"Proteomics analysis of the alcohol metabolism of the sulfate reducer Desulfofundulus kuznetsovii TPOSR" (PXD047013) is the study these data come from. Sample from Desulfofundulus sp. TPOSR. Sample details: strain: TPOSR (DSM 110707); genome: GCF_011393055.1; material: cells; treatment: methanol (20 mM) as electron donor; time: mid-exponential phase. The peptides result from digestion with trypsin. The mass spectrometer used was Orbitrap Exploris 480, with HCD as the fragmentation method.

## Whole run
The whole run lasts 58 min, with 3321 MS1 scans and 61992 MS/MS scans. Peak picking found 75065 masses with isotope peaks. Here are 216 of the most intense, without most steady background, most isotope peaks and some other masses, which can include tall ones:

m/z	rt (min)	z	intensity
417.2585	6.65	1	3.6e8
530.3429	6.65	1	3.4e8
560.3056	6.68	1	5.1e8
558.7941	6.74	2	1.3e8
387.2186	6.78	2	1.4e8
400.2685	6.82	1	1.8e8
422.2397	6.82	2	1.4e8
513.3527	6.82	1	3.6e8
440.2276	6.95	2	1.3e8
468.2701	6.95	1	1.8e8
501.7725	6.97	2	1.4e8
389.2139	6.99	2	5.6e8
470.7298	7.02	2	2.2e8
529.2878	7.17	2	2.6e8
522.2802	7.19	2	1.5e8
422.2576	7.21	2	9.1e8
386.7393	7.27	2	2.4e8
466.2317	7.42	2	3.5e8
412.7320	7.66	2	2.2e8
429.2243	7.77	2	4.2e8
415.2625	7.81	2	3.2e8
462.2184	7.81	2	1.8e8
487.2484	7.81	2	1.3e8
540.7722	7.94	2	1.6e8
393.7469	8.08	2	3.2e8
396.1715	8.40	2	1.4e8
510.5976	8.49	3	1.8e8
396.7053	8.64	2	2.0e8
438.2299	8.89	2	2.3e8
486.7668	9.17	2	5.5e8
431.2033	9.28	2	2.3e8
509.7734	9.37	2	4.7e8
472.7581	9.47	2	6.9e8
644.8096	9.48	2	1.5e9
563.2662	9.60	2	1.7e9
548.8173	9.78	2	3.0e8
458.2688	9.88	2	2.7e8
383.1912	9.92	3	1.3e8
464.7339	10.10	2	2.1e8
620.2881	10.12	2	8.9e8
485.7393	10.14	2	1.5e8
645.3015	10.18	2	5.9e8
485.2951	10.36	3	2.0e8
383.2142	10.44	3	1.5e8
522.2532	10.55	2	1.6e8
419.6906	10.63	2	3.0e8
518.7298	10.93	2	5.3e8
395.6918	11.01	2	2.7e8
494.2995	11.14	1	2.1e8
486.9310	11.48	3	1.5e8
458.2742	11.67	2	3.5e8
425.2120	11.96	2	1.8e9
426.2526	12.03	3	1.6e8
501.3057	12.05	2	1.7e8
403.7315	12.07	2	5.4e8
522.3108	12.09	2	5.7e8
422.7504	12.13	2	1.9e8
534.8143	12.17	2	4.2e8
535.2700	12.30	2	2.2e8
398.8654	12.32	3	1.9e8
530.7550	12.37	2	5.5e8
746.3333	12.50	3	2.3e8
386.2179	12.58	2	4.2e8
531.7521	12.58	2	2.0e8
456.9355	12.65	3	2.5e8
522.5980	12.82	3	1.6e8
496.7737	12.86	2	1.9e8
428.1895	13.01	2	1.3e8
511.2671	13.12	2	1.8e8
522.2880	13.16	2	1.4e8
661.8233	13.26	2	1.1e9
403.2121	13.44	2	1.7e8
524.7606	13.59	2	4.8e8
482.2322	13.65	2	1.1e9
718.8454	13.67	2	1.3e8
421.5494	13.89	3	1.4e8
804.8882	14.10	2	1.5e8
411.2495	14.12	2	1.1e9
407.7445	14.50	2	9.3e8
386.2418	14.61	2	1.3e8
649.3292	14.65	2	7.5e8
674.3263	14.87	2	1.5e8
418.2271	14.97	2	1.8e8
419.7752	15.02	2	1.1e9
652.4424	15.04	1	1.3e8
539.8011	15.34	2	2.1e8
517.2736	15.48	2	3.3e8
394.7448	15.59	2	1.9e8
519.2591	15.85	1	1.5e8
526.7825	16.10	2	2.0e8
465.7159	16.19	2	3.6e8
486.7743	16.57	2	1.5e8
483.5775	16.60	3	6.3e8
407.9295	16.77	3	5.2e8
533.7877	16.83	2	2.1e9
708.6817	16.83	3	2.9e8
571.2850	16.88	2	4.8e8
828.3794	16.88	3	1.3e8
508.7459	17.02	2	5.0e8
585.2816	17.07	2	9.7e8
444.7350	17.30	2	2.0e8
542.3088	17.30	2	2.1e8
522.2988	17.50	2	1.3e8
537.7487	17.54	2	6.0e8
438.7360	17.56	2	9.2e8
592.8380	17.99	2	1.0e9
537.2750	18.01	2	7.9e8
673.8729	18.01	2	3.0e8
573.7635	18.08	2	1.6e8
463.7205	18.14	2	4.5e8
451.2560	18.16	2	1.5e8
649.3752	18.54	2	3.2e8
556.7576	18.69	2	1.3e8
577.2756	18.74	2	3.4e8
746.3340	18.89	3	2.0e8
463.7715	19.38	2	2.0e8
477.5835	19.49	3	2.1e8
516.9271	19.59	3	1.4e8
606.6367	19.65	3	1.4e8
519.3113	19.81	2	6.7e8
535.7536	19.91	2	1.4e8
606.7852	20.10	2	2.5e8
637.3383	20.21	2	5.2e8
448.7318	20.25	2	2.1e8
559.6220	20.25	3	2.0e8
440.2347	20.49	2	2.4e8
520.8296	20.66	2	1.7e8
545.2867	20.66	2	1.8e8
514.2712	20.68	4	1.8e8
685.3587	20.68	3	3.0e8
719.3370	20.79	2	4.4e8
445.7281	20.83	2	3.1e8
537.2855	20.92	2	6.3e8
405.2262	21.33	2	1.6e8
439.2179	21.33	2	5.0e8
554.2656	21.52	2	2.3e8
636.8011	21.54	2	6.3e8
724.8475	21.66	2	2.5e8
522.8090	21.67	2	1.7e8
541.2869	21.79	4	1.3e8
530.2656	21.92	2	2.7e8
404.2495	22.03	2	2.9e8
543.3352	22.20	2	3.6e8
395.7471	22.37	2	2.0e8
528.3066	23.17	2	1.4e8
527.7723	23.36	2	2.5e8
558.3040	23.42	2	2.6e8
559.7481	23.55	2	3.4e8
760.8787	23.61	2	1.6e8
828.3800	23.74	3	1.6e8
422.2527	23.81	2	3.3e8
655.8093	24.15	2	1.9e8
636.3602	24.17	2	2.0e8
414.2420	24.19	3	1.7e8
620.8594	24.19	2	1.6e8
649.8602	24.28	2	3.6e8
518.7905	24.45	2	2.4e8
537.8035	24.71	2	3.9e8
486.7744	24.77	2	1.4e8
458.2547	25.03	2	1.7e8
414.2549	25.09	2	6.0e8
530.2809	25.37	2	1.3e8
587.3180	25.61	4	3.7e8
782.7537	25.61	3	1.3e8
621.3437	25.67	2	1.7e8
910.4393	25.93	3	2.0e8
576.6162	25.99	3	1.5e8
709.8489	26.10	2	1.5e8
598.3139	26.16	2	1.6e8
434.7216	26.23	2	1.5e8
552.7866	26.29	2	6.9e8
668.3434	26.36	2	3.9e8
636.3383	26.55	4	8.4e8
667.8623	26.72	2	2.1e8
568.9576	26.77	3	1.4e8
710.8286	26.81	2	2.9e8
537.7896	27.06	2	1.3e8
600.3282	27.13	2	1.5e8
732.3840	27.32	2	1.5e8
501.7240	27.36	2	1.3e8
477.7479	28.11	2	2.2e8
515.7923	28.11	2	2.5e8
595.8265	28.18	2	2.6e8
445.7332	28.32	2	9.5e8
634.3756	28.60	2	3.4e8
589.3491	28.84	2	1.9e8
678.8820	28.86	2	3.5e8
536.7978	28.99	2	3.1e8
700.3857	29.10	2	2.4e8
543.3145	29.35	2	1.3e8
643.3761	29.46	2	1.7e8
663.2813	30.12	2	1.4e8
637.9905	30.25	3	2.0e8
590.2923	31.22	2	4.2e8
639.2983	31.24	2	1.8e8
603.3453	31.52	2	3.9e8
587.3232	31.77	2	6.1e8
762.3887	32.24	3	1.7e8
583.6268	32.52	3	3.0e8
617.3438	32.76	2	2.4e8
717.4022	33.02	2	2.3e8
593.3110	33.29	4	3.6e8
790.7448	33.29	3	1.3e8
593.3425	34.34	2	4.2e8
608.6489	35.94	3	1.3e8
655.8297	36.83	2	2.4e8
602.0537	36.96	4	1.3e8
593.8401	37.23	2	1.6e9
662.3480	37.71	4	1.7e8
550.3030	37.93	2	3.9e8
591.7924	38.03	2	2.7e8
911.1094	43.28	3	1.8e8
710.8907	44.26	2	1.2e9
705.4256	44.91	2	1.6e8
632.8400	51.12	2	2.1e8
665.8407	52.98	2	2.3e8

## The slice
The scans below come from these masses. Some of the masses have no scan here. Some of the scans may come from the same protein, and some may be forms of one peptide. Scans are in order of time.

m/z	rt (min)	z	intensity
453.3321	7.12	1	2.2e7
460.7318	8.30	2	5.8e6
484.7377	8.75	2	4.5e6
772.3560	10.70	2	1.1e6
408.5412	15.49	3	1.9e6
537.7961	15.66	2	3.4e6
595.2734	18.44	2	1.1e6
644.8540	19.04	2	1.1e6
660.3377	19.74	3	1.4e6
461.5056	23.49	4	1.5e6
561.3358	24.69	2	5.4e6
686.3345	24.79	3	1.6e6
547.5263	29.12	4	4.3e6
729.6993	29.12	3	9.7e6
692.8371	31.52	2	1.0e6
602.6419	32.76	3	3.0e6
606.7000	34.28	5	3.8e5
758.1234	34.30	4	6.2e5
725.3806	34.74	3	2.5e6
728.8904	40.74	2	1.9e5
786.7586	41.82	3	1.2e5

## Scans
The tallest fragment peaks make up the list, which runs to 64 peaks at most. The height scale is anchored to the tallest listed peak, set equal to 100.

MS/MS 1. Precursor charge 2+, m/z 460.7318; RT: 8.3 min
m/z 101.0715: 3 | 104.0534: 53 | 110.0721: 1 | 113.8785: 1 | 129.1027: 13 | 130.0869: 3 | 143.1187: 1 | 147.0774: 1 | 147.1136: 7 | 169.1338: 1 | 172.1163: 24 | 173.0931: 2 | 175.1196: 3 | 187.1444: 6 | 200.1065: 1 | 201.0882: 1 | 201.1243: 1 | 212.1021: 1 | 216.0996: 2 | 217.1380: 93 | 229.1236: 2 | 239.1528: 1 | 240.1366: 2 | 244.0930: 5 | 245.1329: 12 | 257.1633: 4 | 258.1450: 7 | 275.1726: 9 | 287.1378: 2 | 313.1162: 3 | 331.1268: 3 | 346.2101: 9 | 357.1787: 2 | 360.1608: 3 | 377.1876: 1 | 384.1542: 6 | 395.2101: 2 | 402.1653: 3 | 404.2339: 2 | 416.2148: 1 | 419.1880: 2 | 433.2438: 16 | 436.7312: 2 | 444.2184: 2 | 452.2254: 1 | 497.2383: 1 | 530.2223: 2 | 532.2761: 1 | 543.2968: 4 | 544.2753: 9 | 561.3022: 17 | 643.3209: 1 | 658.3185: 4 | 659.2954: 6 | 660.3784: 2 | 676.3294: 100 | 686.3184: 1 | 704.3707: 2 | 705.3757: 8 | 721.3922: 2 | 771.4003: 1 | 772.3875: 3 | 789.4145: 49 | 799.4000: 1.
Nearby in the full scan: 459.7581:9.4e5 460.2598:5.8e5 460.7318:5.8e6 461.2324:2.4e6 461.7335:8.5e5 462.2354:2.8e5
Candidate: MLDQSAQK (very high)
From: Small ribosomal subunit protein uS10 (rpsJ, A0A1M6G7F8, Desulfofundulus thermosubterraneus)
Explained peaks:
ion	m/z
Q immonium	101.0715
M immonium	104.0534
y1-H2O	129.1027
y1-NH3	130.0869
y1	147.1136
internal QS	216.0996
a2	217.1380
internal DQ	244.0930
b2	245.1329
y2-H2O	257.1633
y2-NH3	258.1450
y2	275.1726
internal QSA	287.1378
internal DQS-H2O	313.1162
internal DQS	331.1268
y3	346.2101
internal LDQ	357.1787
b3	360.1608
y7^2	395.2101
internal DQSA	402.1653
y4-NH3	416.2148
y4	433.2438
y5-H2O	543.2968
y5-NH3	544.2753
y5	561.3022
y6-H2O	658.3185
y6	676.3294
y7-H2O	771.4003
y7-NH3	772.3875
y7	789.4145

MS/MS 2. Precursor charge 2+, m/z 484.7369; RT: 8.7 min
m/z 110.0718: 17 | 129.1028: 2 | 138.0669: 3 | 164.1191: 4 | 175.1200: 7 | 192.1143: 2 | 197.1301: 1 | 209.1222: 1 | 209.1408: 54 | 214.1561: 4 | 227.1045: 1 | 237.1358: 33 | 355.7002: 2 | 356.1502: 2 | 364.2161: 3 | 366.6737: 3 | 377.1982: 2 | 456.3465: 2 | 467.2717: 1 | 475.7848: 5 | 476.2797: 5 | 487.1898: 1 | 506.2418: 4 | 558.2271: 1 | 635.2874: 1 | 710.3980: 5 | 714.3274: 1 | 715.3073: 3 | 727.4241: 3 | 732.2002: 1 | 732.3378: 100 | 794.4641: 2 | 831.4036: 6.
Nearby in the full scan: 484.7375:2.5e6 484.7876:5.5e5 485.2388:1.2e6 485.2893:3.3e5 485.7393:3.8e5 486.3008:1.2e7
Candidate: HVPEEMAR (very high)
From: Galactose-1-phosphate uridylyltransferase (SAMN02745219_00899, A0A1M6DGM1, Desulfofundulus thermosubterraneus)
Explained peaks:
ion	m/z
H immonium	110.0718
y1	175.1200
internal VP	197.1301
a2	209.1408
internal PE	227.1045
b2	237.1358
y6^2	366.6737
y3	377.1982
internal PEEM	487.1898
y4	506.2418
internal PEEMA	558.2271
y5	635.2874
y6-H2O	714.3274
y6-NH3	715.3073
y6	732.3378
y7	831.4036

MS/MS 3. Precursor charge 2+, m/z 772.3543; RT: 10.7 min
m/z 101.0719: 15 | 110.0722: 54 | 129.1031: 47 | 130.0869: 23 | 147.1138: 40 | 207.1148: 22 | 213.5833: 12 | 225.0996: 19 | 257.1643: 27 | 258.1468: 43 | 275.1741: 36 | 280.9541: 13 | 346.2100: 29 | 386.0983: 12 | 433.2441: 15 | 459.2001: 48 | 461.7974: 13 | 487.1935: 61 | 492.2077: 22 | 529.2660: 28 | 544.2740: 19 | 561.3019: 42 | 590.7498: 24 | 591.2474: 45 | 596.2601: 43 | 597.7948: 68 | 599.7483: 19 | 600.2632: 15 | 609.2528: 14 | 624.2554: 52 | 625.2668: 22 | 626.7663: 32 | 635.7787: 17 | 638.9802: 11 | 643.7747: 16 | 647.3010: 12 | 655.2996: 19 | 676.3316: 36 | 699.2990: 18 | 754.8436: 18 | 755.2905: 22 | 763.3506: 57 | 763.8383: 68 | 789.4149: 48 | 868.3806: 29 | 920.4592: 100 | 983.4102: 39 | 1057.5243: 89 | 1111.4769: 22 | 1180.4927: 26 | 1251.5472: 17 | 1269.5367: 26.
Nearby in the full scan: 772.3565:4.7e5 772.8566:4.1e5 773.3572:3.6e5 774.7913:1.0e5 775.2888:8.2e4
Relative to scan 1, the neutral mass is about 623.24 Da heavier. Shared peaks include scan 1's y1, y2, y3, y4, y5, y6 and y7. Shifted by that mass: scan 1's b2 to 868.3806 (b7 here), b3 to 983.4102 (b8 here).
Candidate: AYDHHMLDQSAQK (very high)
From: Small ribosomal subunit protein uS10 (rpsJ, A0A1M6G7F8, Desulfofundulus thermosubterraneus)
Explained peaks:
ion	m/z
Q immonium	101.0719
H immonium	110.0722
y1-H2O	129.1031
y1-NH3	130.0869
y1	147.1138
a2	207.1148
y2-H2O	257.1643
y2-NH3	258.1468
y2	275.1741
y3	346.2100
y4	433.2441
a4	459.2001
b4	487.1935
b8^2	492.2077
y9^2	529.2660
y5-NH3	544.2740
y5	561.3019
b10-H2O^2	590.7498
b10-NH3^2	591.2474
a5	596.2601
y10^2	597.7948
b10^2	599.7483
b5	624.2554
b11-NH3^2	626.7663
y11^2	655.2996
y6	676.3316
b12^2	699.2990
b6	755.2905
precursor-H2O^2	763.3506
precursor-NH3^2	763.8383
y7	789.4149
b7	868.3806
y8	920.4592
b8	983.4102
y9	1057.5243
b9	1111.4769
b10-H2O	1180.4927
b11-H2O	1251.5472
b11	1269.5367

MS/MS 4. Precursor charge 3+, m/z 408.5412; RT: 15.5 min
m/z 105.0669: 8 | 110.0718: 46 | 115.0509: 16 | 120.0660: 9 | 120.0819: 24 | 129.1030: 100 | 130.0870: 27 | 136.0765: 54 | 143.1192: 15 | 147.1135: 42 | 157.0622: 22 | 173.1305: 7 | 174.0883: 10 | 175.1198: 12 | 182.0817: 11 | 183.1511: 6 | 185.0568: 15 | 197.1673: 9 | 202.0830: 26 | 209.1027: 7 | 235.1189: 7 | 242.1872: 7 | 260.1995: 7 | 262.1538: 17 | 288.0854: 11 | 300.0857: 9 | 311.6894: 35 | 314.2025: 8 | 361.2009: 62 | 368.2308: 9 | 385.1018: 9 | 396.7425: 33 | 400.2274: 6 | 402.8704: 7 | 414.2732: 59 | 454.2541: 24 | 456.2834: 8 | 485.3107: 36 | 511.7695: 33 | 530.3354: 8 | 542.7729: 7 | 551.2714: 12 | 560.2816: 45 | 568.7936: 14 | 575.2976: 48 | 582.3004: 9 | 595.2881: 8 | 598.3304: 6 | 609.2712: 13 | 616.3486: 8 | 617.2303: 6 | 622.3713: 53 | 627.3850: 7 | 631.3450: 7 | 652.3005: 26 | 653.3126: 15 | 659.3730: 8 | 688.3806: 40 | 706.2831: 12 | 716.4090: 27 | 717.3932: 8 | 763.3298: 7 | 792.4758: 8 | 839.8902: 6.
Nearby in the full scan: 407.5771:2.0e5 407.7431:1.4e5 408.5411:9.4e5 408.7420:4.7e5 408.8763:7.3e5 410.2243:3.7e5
Candidate: SNDDGIHAPGLK (very high)
From: 5'-nucleotidase SurE (surE, A0A1M6DGQ6, Desulfofundulus thermosubterraneus)
Explained peaks:
ion	m/z
H immonium	110.0718
y1-H2O	129.1030
y1-NH3	130.0870
y1	147.1135
a2	174.0883
b2-NH3	185.0568
b2	202.0830
internal HA	209.1027
y2-H2O	242.1872
y2	260.1995
internal DDG	288.0854
b3-NH3	300.0857
y6^2	311.6894
y7^2	368.2308
y8^2	396.7425
y4	414.2732
y9^2	454.2541
y5	485.3107
y10^2	511.7695
y11-NH3^2	560.2816
y11^2	568.7936
y6	622.3713
y8	792.4758

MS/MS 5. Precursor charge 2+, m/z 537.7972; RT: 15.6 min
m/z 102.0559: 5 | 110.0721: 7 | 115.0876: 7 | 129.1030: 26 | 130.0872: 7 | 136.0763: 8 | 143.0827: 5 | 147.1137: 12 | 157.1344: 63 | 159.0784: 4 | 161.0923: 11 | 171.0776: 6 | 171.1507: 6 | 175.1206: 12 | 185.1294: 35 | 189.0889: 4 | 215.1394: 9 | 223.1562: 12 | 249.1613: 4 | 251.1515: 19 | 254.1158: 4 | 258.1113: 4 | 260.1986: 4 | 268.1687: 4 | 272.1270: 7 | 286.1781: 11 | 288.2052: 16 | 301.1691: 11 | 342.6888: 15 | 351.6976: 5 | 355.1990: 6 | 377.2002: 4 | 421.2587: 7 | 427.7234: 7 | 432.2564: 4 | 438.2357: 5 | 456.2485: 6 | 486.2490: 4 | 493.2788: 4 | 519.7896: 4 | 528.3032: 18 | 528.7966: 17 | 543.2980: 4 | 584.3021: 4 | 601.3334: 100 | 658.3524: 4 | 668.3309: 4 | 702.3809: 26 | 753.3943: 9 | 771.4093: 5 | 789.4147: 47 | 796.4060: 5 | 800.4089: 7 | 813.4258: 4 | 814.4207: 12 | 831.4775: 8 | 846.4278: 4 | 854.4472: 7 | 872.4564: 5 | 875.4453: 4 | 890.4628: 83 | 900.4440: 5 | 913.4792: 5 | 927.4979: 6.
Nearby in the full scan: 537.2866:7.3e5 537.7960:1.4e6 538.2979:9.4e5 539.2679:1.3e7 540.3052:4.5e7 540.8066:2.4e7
Candidate: ALTSTPSEIR (very high)
From: Galactose-1-phosphate uridylyltransferase (SAMN02745219_00899, A0A1M6DGM1, Desulfofundulus thermosubterraneus)
Explained peaks:
ion	m/z
E immonium	102.0559
a2	157.1344
internal TS-CO	161.0923
internal TS-H2O	171.0776
y1	175.1206
b2	185.1294
internal TS	189.0889
internal LT	215.1394
b3-H2O	268.1687
b3	286.1781
y2	288.2052
y5^2	301.1691
y6-H2O^2	342.6888
y6^2	351.6976
b4-H2O	355.1990
b5-H2O	456.2485
precursor-H2O^2	528.7966
y5-NH3	584.3021
y5	601.3334
b7	658.3524
y6	702.3809
y7-H2O	771.4093
y7	789.4147
y8-H2O	872.4564
y8	890.4628

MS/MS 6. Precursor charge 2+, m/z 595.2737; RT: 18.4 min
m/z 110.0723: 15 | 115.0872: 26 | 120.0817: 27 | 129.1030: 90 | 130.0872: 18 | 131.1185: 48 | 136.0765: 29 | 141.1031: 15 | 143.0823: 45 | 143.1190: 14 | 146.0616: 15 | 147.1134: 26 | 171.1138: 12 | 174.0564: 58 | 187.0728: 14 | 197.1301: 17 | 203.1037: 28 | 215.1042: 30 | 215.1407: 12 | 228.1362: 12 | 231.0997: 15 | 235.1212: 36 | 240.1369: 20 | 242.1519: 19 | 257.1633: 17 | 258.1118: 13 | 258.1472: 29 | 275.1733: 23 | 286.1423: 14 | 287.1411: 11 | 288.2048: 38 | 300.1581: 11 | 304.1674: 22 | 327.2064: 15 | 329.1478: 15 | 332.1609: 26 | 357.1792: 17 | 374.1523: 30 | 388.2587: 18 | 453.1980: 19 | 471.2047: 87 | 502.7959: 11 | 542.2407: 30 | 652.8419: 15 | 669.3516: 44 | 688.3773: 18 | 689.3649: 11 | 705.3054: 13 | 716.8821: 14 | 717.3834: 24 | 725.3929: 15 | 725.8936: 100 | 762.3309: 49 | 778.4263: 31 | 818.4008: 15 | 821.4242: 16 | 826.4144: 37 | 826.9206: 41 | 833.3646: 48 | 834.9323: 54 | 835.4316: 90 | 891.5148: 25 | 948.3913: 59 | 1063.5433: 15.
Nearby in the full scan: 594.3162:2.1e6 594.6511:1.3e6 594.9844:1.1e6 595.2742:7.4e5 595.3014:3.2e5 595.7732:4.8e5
Candidate: AAVDAGYAPHSM (very high)
From: Electron transfer flavoprotein subunit alpha/FixB family protein (GFC01_15165, A0A6N7IWP0, Desulfofundulus thermobenzoicus)
Explained peaks:
ion	m/z
H immonium	110.0723
a2	115.0872
Y immonium	136.0765
b2	143.0823
b3	242.1519
internal AVD	286.1423
internal YAP	332.1609
b4	357.1792
y3	374.1523
y4-H2O	453.1980
y4	471.2047
y5	542.2407
y6	705.3054
y7	762.3309
y8	833.3646
y9	948.3913

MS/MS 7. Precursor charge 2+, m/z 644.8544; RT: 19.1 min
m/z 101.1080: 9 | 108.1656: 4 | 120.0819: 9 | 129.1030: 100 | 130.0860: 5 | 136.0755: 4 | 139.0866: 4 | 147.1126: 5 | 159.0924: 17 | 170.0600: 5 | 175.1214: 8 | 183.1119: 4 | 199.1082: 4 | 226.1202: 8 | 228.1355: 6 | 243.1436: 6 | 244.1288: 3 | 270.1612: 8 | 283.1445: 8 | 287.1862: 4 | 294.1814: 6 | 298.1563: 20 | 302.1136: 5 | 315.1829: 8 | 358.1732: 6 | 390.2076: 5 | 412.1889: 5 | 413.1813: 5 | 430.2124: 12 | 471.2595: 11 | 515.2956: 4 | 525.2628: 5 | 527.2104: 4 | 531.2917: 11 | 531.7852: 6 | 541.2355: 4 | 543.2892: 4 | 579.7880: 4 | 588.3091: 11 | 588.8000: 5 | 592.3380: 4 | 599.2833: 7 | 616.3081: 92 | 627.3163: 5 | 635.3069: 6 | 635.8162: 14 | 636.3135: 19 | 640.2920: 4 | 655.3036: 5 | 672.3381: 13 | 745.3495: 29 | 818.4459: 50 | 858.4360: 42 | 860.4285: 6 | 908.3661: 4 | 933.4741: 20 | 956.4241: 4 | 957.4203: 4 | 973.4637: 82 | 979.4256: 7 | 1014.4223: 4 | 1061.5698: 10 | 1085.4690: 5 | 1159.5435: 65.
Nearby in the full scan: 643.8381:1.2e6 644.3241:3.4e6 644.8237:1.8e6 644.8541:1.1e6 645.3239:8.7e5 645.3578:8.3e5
Candidate: INKDPEANIFK (very high)
From: Electron transfer flavoprotein subunit alpha/FixB family protein (GFC01_15165, A0A6N7IWP0, Desulfofundulus thermobenzoicus)
Explained peaks:
ion	m/z
K immonium	101.1080
F immonium	120.0819
y1-H2O	129.1030
y1-NH3	130.0860
y1	147.1126
b2	228.1355
y2	294.1814
b4	471.2595
y9^2	531.2917
y10^2	588.3091
y7	818.4459
y8	933.4741
y9	1061.5698

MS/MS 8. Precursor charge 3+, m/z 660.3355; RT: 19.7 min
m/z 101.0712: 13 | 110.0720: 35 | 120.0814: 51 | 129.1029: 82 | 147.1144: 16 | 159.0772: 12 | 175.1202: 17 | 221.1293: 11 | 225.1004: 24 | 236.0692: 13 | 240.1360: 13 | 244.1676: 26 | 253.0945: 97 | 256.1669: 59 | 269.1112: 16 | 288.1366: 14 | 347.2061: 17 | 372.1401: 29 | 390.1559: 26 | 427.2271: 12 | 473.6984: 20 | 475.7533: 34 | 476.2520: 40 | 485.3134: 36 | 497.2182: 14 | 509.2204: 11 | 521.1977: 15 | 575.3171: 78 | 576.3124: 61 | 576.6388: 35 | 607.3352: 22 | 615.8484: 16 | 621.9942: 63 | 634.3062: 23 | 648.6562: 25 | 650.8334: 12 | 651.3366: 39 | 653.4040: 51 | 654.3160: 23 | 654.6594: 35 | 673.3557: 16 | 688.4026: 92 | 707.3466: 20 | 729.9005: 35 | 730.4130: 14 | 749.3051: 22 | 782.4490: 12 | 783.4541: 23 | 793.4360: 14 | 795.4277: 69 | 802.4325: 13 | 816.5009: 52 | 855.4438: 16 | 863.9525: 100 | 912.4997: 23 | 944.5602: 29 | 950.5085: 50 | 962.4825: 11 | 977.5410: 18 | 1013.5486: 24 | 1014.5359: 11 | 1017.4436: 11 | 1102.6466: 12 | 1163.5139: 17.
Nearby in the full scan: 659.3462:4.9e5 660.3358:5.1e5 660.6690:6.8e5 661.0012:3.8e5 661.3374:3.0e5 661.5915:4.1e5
Candidate: DHHMLDQSAQKIVETAR (very high)
From: Small ribosomal subunit protein uS10 (rpsJ, A0A1M6G7F8, Desulfofundulus thermosubterraneus)
Explained peaks:
ion	m/z
Q immonium	101.0712
H immonium	110.0720
internal SA	159.0772
y1	175.1202
a2	225.1004
b2	253.0945
y3	347.2061
b3-H2O	372.1401
b3	390.1559
b8-H2O^2	473.6984
y4	476.2520
internal HMLD	497.2182
b9-H2O^2	509.2204
b4	521.1977
y5	575.3171
y11-NH3^2	607.3352
y11^2	615.8484
y16^3	621.9942
precursor-NH3^3	654.6594
y12^2	673.3557
y6	688.4026
y13^2	729.9005
b6	749.3051
y14^2	795.4277
y7	816.5009
y15-NH3^2	855.4438
y15^2	863.9525
y8	944.5602
b9-H2O	1017.4436
y10	1102.6466
b10	1163.5139

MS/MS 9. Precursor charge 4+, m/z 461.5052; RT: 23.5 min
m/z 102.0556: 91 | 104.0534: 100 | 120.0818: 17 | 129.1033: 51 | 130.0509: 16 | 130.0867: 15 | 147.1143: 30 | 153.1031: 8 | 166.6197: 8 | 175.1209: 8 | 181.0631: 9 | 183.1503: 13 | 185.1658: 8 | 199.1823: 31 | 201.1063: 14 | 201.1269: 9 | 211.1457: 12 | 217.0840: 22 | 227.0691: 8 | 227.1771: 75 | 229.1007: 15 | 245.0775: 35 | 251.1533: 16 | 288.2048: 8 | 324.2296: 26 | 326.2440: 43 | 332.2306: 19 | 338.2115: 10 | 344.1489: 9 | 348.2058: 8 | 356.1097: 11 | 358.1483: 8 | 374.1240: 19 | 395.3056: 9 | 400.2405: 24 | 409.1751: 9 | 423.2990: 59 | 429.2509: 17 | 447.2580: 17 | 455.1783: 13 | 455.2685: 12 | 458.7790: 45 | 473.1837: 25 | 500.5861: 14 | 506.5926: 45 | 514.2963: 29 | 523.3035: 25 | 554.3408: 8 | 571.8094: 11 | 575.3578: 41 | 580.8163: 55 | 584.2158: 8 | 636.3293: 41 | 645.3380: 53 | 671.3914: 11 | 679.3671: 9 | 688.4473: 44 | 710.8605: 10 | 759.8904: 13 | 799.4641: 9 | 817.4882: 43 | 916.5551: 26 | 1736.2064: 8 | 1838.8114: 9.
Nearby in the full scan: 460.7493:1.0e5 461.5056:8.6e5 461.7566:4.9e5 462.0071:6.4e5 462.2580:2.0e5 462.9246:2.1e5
Candidate: ILVPMEDEVEIKDGKK (very high)
From: Transcription termination/antitermination protein NusG (nusG, A0A1M6LZQ8, Desulfofundulus thermosubterraneus)
Explained peaks:
ion	m/z
E immonium	102.0556
M immonium	104.0534
y1-H2O	129.1033
y1-NH3	130.0867
y1	147.1143
y3^2	166.6197
a2	199.1823
internal PM-CO	201.1063
internal ED-CO	217.0840
internal ED-H2O	227.0691
b2	227.1771
internal PM	229.1007
internal ED	245.0775
b3	326.2440
y3	332.2306
internal DEV	344.1489
internal EDE-H2O	356.1097
internal PME	358.1483
internal EDE	374.1240
a4	395.3056
y7-H2O^2	400.2405
b4	423.2990
y4-H2O	429.2509
y4	447.2580
y8^2	458.7790
y13^3	506.5926
y9-H2O^2	514.2963
y9^2	523.3035
b5	554.3408
y10-H2O^2	571.8094
y5	575.3578
y10^2	580.8163
y11-H2O^2	636.3293
y11^2	645.3380
y6	688.4473
y12^2	710.8605
y7-H2O	799.4641
y7	817.4882
y8	916.5551

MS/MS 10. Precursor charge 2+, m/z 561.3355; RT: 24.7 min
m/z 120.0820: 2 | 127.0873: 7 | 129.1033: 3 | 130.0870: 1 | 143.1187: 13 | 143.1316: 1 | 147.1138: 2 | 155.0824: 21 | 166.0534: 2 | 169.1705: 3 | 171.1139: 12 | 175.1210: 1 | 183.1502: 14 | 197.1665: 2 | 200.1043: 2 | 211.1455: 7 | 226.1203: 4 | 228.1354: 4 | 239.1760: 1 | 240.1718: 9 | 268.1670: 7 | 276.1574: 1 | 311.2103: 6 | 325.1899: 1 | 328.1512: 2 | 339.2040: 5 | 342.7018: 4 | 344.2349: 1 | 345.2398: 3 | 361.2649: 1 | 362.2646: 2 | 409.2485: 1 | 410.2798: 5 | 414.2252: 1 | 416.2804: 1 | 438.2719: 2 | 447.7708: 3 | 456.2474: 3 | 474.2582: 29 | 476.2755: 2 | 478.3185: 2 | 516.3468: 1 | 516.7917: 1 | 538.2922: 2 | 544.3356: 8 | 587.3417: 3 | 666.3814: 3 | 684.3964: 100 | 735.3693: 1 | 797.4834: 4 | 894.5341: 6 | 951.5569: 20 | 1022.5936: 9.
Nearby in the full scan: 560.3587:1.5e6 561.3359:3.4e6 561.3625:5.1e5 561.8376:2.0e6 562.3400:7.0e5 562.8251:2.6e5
Candidate: VAGPIPLPTEK (very high)
From: Small ribosomal subunit protein uS10 (rpsJ, A0A1M6G7F8, Desulfofundulus thermosubterraneus)
Explained peaks:
ion	m/z
internal GP-CO	127.0873
y1-H2O	129.1033
y1-NH3	130.0870
a2	143.1187
y1	147.1138
internal GP	155.0824
b2	171.1139
internal PI-CO	183.1502
internal PI	211.1455
internal AGP	226.1203
b3	228.1354
internal GPI	268.1670
y2	276.1574
b4	325.1899
internal PTE	328.1512
internal AGPI	339.2040
y6^2	342.7018
internal PLPT	409.2485
a5	410.2798
b5	438.2719
y8^2	447.7708
y4-H2O	456.2474
y4	474.2582
internal PLPTE	538.2922
y5	587.3417
y6-H2O	666.3814
y6	684.3964
y7	797.4834
y8	894.5341
y9	951.5569
y10	1022.5936

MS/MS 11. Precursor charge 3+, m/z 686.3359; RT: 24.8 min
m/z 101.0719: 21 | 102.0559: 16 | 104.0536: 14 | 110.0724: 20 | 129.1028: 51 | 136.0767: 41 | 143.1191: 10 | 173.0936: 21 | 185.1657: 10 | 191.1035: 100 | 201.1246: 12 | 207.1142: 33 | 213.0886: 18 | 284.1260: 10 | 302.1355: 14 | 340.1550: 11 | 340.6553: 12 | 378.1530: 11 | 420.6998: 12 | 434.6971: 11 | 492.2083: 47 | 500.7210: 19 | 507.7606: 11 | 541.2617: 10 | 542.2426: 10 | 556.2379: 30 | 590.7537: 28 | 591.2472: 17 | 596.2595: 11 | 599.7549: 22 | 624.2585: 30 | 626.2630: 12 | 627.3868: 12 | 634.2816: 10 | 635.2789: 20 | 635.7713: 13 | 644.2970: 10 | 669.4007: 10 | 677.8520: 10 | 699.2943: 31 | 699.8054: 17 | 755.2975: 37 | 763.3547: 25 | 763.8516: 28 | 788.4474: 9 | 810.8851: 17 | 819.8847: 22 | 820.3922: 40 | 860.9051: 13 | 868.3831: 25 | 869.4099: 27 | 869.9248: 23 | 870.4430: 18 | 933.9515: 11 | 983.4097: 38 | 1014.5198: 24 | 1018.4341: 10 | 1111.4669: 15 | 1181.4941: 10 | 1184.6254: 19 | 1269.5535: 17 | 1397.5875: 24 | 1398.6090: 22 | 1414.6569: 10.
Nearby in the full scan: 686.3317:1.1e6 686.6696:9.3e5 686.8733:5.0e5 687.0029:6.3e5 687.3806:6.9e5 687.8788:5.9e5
Compared with scan 3, the neutral mass is about 513.29 Da heavier. Shared peaks include scan 3's b6, b7, b8, b8^2, b9, b10^2, b11 and b12^2. Moved by the same mass: scan 3's y2 to 788.4474 (y7 here).
Candidate: AYDHHMLDQSAQKIVETA (very high)
From: Small ribosomal subunit protein uS10 (rpsJ, A0A1M6G7F8, Desulfofundulus thermosubterraneus)
Explained peaks:
ion	m/z
Q immonium	101.0719
E immonium	102.0559
M immonium	104.0536
H immonium	110.0724
Y immonium	136.0767
y2-H2O	173.0936
y2	191.1035
a2	207.1142
y3-H2O	302.1355
b6^2	378.1530
b7^2	434.6971
b8^2	492.2083
b9^2	556.2379
b10-H2O^2	590.7537
b10-NH3^2	591.2472
a5	596.2595
b10^2	599.7549
b5	624.2585
b11-H2O^2	626.2630
b11^2	635.2789
b12^2	699.2943
b6	755.2975
b13^2	763.3547
b13^2 iso1	763.8516
y7	788.4474
b14-H2O^2	810.8851
b14^2	819.8847
b14^2 iso1	820.3922
b15-NH3^2	860.9051
b7	868.3831
b16^2	933.9515
b8	983.4097
b9	1111.4669
b10-NH3	1181.4941
b11	1269.5535
b12	1397.5875

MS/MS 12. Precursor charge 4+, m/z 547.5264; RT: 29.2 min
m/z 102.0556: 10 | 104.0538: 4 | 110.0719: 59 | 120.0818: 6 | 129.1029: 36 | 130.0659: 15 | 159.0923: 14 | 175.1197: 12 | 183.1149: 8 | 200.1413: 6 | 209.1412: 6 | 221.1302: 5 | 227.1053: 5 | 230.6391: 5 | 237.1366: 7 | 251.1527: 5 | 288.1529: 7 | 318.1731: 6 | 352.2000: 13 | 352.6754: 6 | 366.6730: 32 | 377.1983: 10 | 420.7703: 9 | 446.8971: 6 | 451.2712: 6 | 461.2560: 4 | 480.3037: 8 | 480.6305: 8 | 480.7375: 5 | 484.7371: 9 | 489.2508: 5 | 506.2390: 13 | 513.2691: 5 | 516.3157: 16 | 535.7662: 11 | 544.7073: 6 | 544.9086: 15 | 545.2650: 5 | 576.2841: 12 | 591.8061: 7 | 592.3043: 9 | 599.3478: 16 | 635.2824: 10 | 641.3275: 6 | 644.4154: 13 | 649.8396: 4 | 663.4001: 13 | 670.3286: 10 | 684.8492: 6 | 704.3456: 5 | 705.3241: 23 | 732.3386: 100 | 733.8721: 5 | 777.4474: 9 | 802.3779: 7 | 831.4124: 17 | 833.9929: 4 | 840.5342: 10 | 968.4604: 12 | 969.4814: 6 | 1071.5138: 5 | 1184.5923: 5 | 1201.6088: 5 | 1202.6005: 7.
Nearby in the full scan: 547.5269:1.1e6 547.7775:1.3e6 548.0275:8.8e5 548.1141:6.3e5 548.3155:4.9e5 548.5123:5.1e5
Compared with scan 2, the neutral mass is about 1218.62 Da heavier. Shared peaks include that scan's y1, y3, y4, y5, y6, y6^2 and y7.
Candidate: QVLHDEPWTLHVPEEMAR (very high)
From: Galactose-1-phosphate uridylyltransferase (SAMN02745219_00899, A0A1M6DGM1, Desulfofundulus thermosubterraneus)
Explained peaks:
ion	m/z
E immonium	102.0556
M immonium	104.0538
H immonium	110.0719
W immonium	159.0923
y1	175.1197
a2	200.1413
internal HV-CO	209.1412
internal EP	227.1053
b4-H2O^2	230.6391
internal HV	237.1366
internal LH	251.1527
b5-H2O^2	288.1529
internal TLH	352.2000
b6-H2O^2	352.6754
y6^2	366.6730
y3	377.1983
internal TLHV	451.2712
b4-NH3	461.2560
y8^2	484.7371
y12^3	489.2508
y4	506.2390
b9-NH3^2	545.2650
b5-NH3	576.2841
y10^2	591.8061
y10^2 iso1	592.3043
y5	635.2824
b11-NH3^2	670.3286
y11^2	684.8492
b6-H2O	704.3456
b6-NH3	705.3241
y6	732.3386
b7-NH3	802.3779
y7	831.4124
y8	968.4604
b10-H2O	1201.6088
b10-NH3	1202.6005

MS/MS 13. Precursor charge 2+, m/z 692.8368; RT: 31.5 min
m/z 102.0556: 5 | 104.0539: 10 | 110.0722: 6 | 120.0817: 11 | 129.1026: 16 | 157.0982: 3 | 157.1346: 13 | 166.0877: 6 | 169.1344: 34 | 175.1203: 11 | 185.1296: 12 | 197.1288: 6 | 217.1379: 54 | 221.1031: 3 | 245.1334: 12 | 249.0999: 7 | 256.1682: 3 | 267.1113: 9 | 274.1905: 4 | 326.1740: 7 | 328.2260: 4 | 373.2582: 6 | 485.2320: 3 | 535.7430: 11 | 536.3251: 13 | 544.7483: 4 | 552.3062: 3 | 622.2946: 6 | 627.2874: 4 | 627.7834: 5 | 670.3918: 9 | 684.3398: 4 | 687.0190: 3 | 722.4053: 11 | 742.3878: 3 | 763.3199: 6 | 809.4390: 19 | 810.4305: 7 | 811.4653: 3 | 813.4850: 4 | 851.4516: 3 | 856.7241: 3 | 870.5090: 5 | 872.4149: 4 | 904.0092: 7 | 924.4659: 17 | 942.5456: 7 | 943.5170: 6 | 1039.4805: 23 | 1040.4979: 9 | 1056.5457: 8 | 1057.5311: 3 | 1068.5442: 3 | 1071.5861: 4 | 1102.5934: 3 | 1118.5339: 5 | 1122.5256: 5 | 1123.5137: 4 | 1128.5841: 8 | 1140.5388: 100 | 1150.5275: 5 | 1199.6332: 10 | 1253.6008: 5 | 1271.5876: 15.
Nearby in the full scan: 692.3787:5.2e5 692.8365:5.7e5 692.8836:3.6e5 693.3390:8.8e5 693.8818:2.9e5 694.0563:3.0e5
Candidate: IMTDDSWYVVR (very high)
From: Transcription termination/antitermination protein NusG (nusG, A0A1M6LZQ8, Desulfofundulus thermosubterraneus)
Explained peaks:
ion	m/z
M immonium	104.0539
y1	175.1203
a2	217.1379
b2	245.1334
y2	274.1905
y3	373.2582
y4	536.3251
y10-H2O^2	627.2874
y10-NH3^2	627.7834
y5	722.4053
y6	809.4390
y7	924.4659
y8	1039.4805
y9-H2O	1122.5256
y9-NH3	1123.5137
y9	1140.5388
y10	1271.5876

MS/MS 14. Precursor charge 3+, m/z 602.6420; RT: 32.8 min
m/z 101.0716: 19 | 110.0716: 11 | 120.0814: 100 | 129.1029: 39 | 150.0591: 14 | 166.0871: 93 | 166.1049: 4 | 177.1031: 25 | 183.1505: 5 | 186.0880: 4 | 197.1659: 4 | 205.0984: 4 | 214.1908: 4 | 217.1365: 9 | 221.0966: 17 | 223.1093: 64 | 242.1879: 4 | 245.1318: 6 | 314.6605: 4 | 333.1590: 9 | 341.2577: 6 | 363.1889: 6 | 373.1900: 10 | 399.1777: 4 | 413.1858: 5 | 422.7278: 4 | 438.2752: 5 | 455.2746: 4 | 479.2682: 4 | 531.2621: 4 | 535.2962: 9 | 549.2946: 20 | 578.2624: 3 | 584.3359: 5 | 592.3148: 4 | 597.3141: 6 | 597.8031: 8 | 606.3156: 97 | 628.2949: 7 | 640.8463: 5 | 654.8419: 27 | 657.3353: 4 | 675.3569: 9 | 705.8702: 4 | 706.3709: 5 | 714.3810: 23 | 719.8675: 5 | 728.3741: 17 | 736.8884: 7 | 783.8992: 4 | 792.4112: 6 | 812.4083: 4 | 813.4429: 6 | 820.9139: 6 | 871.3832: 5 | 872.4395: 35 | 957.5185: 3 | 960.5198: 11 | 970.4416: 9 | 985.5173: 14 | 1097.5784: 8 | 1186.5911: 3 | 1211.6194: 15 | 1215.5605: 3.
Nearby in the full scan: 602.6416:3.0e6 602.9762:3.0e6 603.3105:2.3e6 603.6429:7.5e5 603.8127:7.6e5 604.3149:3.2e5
Candidate: KIVNETQFHNPFQGF (very high)
From: Galactose-1-phosphate uridylyltransferase (SAMN02745219_00899, A0A1M6DGM1, Desulfofundulus thermosubterraneus)
Explained peaks:
ion	m/z
Q immonium	101.0716
H immonium	110.0716
F immonium	120.0814
y1	166.0871
internal QG	186.0880
y2-H2O	205.0984
a2	214.1908
internal PF-CO	217.1365
y2	223.1093
b2	242.1879
internal PF	245.1318
y3-H2O	333.1590
b3	341.2577
internal PFQ	373.1900
internal FHN	399.1777
b4-NH3	438.2752
b9^2	549.2946
y5-NH3	578.2624
b5	584.3359
b10-H2O^2	597.3141
b10-NH3^2	597.8031
b10^2	606.3156
b11^2	654.8419
b12-NH3^2	719.8675
b12^2	728.3741
b13-NH3^2	783.8992
b13^2	792.4112
b14-NH3^2	812.4083
b7	813.4429
b14^2	820.9139
b8	960.5198
b9	1097.5784
b10	1211.6194

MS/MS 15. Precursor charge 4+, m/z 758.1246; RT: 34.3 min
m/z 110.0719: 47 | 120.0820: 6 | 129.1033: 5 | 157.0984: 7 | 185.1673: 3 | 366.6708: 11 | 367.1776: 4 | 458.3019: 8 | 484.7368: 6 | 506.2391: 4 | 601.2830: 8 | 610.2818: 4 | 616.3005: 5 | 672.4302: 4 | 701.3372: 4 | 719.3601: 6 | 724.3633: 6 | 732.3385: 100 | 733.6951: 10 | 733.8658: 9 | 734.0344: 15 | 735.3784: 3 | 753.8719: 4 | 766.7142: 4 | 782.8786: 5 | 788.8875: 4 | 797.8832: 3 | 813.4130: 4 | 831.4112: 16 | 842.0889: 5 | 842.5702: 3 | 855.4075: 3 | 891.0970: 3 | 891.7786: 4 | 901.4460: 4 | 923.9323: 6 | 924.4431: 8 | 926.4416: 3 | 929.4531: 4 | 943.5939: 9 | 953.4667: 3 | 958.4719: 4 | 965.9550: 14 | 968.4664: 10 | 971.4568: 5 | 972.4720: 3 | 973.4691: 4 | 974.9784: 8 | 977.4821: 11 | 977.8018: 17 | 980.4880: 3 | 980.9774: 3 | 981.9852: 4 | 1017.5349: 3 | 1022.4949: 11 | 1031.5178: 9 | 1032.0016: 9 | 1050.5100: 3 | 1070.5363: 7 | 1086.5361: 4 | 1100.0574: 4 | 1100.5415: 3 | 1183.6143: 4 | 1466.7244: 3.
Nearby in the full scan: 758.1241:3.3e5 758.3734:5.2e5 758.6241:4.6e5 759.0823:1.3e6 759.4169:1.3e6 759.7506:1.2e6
Against scan 12, this peptide measures about 842.39 Da heavier. Recurring here: scan 12's y4, y6, y6^2, y7, y8 and y8^2.
Candidate: VGSDFSHLQVLHDEPWTLHVPEEMAR (very high)
From: Galactose-1-phosphate uridylyltransferase (SAMN02745219_00899, A0A1M6DGM1, Desulfofundulus thermosubterraneus)
Explained peaks:
ion	m/z
H immonium	110.0719
F immonium	120.0820
a2	129.1033
b2	157.0984
y6^2	366.6708
y8^2	484.7368
y4	506.2391
y15^3	616.3005
y12-H2O^2	724.3633
y6	732.3385
b19^3	733.6951
b19^3 iso1	734.0344
precursor-NH3^4	753.8719
b20^3	766.7142
b14^2	782.8786
y13-H2O^2	788.8875
y13^2	797.8832
y7	831.4112
b22^3	842.0889
y14^2	855.4075
y22^3	891.0970
y15^2	923.9323
b16^2	924.4431
y23^3	929.4531
b9-H2O	953.4667
y24^3	958.4719
b17-H2O^2	965.9550
y8	968.4664
b9	971.4568
b17^2	974.9784
y25^3	977.4821
y16^2	980.4880
b18-H2O^2	1022.4949
b18^2	1031.5178
b10	1070.5363
b19^2	1100.0574
b11	1183.6143

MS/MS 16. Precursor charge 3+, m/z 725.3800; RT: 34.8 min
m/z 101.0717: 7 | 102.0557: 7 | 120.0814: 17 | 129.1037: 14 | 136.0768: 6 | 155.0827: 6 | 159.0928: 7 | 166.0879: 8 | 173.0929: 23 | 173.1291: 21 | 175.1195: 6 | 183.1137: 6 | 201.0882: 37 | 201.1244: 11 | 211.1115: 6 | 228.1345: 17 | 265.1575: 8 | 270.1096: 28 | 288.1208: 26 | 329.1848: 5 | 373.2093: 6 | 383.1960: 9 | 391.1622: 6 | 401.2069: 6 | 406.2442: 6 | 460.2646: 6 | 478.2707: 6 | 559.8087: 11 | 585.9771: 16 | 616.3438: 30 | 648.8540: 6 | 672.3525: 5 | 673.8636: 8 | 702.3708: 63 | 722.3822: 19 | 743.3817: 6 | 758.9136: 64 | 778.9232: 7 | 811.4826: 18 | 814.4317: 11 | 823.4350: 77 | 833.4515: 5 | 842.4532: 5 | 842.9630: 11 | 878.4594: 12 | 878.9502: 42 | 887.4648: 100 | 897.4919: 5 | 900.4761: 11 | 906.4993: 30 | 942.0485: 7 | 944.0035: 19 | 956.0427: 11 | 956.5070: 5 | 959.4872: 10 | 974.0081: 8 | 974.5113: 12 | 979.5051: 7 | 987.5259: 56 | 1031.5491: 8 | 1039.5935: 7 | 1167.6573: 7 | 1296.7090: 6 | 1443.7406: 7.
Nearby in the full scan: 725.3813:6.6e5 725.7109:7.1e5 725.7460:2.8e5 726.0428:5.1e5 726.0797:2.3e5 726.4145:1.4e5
Candidate: AESLQELGDLYIVAPDRER (very high)
From: 5'-nucleotidase SurE (surE, A0A1M6DGQ6, Desulfofundulus thermosubterraneus)
Explained peaks:
ion	m/z
Q immonium	101.0717
E immonium	102.0557
Y immonium	136.0768
a2	173.0929
internal SL-CO	173.1291
y1	175.1195
internal SL-H2O	183.1137
b2	201.0882
internal SL	201.1244
b3-H2O	270.1096
b3	288.1208
internal SLQ	329.1848
a4	373.2093
b4-H2O	383.1960
b4	401.2069
y3	460.2646
y8^2	478.2707
y9^2	559.8087
y10^2	616.3438
y5	672.3525
y11^2	673.8636
y12^2	702.3708
y6	743.3817
y13^2	758.9136
y14-H2O^2	814.4317
y14^2	823.4350
y7	842.4532
y15-H2O^2	878.4594
y15-NH3^2	878.9502
y15^2	887.4648
y16^2	944.0035
y17^2	987.5259

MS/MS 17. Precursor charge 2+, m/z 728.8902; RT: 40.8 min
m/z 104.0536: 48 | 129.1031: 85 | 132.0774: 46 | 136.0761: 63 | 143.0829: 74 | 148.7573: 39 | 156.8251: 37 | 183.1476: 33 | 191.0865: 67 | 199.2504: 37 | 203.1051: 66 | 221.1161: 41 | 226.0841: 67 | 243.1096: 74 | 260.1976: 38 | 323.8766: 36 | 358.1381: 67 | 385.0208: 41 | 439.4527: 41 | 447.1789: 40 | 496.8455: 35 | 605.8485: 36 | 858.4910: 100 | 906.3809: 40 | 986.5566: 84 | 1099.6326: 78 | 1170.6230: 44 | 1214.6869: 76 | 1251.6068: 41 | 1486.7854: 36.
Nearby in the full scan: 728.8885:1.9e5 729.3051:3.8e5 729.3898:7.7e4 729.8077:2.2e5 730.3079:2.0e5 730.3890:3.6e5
Candidate: NQDLQDLAEGLLK (high)
From: Galactose-1-phosphate uridylyltransferase (SAMN02745219_00899, A0A1M6DGM1, Desulfofundulus thermosubterraneus)
Explained peaks:
ion	m/z
y1-H2O	129.1031
b2-NH3	226.0841
b2	243.1096
y2	260.1976
b3	358.1381
y8	858.4910
y9	986.5566
y10	1099.6326
y11	1214.6869

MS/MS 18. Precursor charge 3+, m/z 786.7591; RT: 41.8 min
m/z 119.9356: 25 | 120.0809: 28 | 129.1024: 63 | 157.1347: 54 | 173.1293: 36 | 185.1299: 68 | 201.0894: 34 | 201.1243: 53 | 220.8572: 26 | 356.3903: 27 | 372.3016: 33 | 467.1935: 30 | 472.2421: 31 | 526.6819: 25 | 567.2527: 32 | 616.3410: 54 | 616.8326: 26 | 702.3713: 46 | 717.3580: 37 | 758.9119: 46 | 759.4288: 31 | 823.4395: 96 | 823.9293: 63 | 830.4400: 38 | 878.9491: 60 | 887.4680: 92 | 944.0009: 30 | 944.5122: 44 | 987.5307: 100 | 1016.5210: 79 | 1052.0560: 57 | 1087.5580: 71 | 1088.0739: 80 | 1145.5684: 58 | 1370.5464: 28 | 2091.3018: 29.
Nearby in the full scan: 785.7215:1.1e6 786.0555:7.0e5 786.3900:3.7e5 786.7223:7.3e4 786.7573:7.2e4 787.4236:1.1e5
Against scan 16, the neutral mass is about 184.14 Da heavier. The peaks in common include scan 16's y10^2, y12^2, y13^2, y14^2, y15^2, y16^2 and y17^2.
Candidate: ALAESLQELGDLYIVAPDRER (high)
From: 5'-nucleotidase SurE (surE, A0A1M6DGQ6, Desulfofundulus thermosubterraneus)
Explained peaks:
ion	m/z
a2	157.1347
internal SL-CO	173.1293
b2	185.1299
internal AE	201.0894
internal SL	201.1243
b5	472.2421
y10^2	616.3410
y12^2	702.3713
y13^2	758.9119
y14^2	823.4395
y15-NH3^2	878.9491
y15^2	887.4680
y16^2	944.0009
y17^2	987.5307
y18^2	1052.0560
y19^2	1087.5580

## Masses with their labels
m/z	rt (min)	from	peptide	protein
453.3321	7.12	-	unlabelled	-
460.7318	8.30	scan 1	MLDQSAQK	rpsJ
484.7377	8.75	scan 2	HVPEEMAR	Galactose-1-phosphate uridylyltransferase (A0A1M6DGM1)
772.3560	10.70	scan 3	AYDHHMLDQSAQK	rpsJ
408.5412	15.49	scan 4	SNDDGIHAPGLK	surE
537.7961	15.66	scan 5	ALTSTPSEIR	Galactose-1-phosphate uridylyltransferase (A0A1M6DGM1)
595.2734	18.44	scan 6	AAVDAGYAPHSM	Electron transfer flavoprotein subunit alpha/FixB family protein (A0A6N7IWP0)
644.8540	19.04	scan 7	INKDPEANIFK	Electron transfer flavoprotein subunit alpha/FixB family protein (A0A6N7IWP0)
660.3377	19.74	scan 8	DHHMLDQSAQKIVETAR	rpsJ
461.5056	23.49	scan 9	ILVPMEDEVEIKDGKK	nusG
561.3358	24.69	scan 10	VAGPIPLPTEK	rpsJ
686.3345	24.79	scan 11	AYDHHMLDQSAQKIVETA	rpsJ
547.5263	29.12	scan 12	QVLHDEPWTLHVPEEMAR	Galactose-1-phosphate uridylyltransferase (A0A1M6DGM1)
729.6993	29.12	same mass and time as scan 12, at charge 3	QVLHDEPWTLHVPEEMAR	Galactose-1-phosphate uridylyltransferase (A0A1M6DGM1)
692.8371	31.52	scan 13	IMTDDSWYVVR	nusG
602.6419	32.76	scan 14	KIVNETQFHNPFQGF	Galactose-1-phosphate uridylyltransferase (A0A1M6DGM1)
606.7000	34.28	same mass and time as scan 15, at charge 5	VGSDFSHLQVLHDEPWTLHVPEEMAR	Galactose-1-phosphate uridylyltransferase (A0A1M6DGM1)
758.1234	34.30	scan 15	VGSDFSHLQVLHDEPWTLHVPEEMAR	Galactose-1-phosphate uridylyltransferase (A0A1M6DGM1)
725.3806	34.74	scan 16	AESLQELGDLYIVAPDRER	surE
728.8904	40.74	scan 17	NQDLQDLAEGLLK	Galactose-1-phosphate uridylyltransferase (A0A1M6DGM1)
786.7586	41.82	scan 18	ALAESLQELGDLYIVAPDRER	surE

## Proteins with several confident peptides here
- Scans 1, 3, 8, 10 and 11: 5 peptides of Small ribosomal subunit protein uS10 (rpsJ, A0A1M6G7F8, Desulfofundulus thermosubterraneus). These scans cover residues 12-30 and 36-46 of its 102 residues.
- Scans 2, 5, 12, 14, 15 and 17: 6 peptides of Galactose-1-phosphate uridylyltransferase (SAMN02745219_00899, A0A1M6DGM1, Desulfofundulus thermosubterraneus). These scans cover residues 7-31, 255-267 and 310-335 of its 342 residues.
- Scans 4, 16 and 18: 3 peptides of 5'-nucleotidase SurE (surE, A0A1M6DGQ6, Desulfofundulus thermosubterraneus). These scans cover residues 6-38 of its 255 residues.
- Scans 6 and 7: 2 peptides of Electron transfer flavoprotein subunit alpha/FixB family protein (GFC01_15165, A0A6N7IWP0, Desulfofundulus thermobenzoicus). These scans cover residues 241-252 and 290-300 of its 331 residues.
- Scans 9 and 13: 2 peptides of Transcription termination/antitermination protein NusG (nusG, A0A1M6LZQ8, Desulfofundulus thermosubterraneus). These scans cover residues 42-57 and 74-84 of its 178 residues.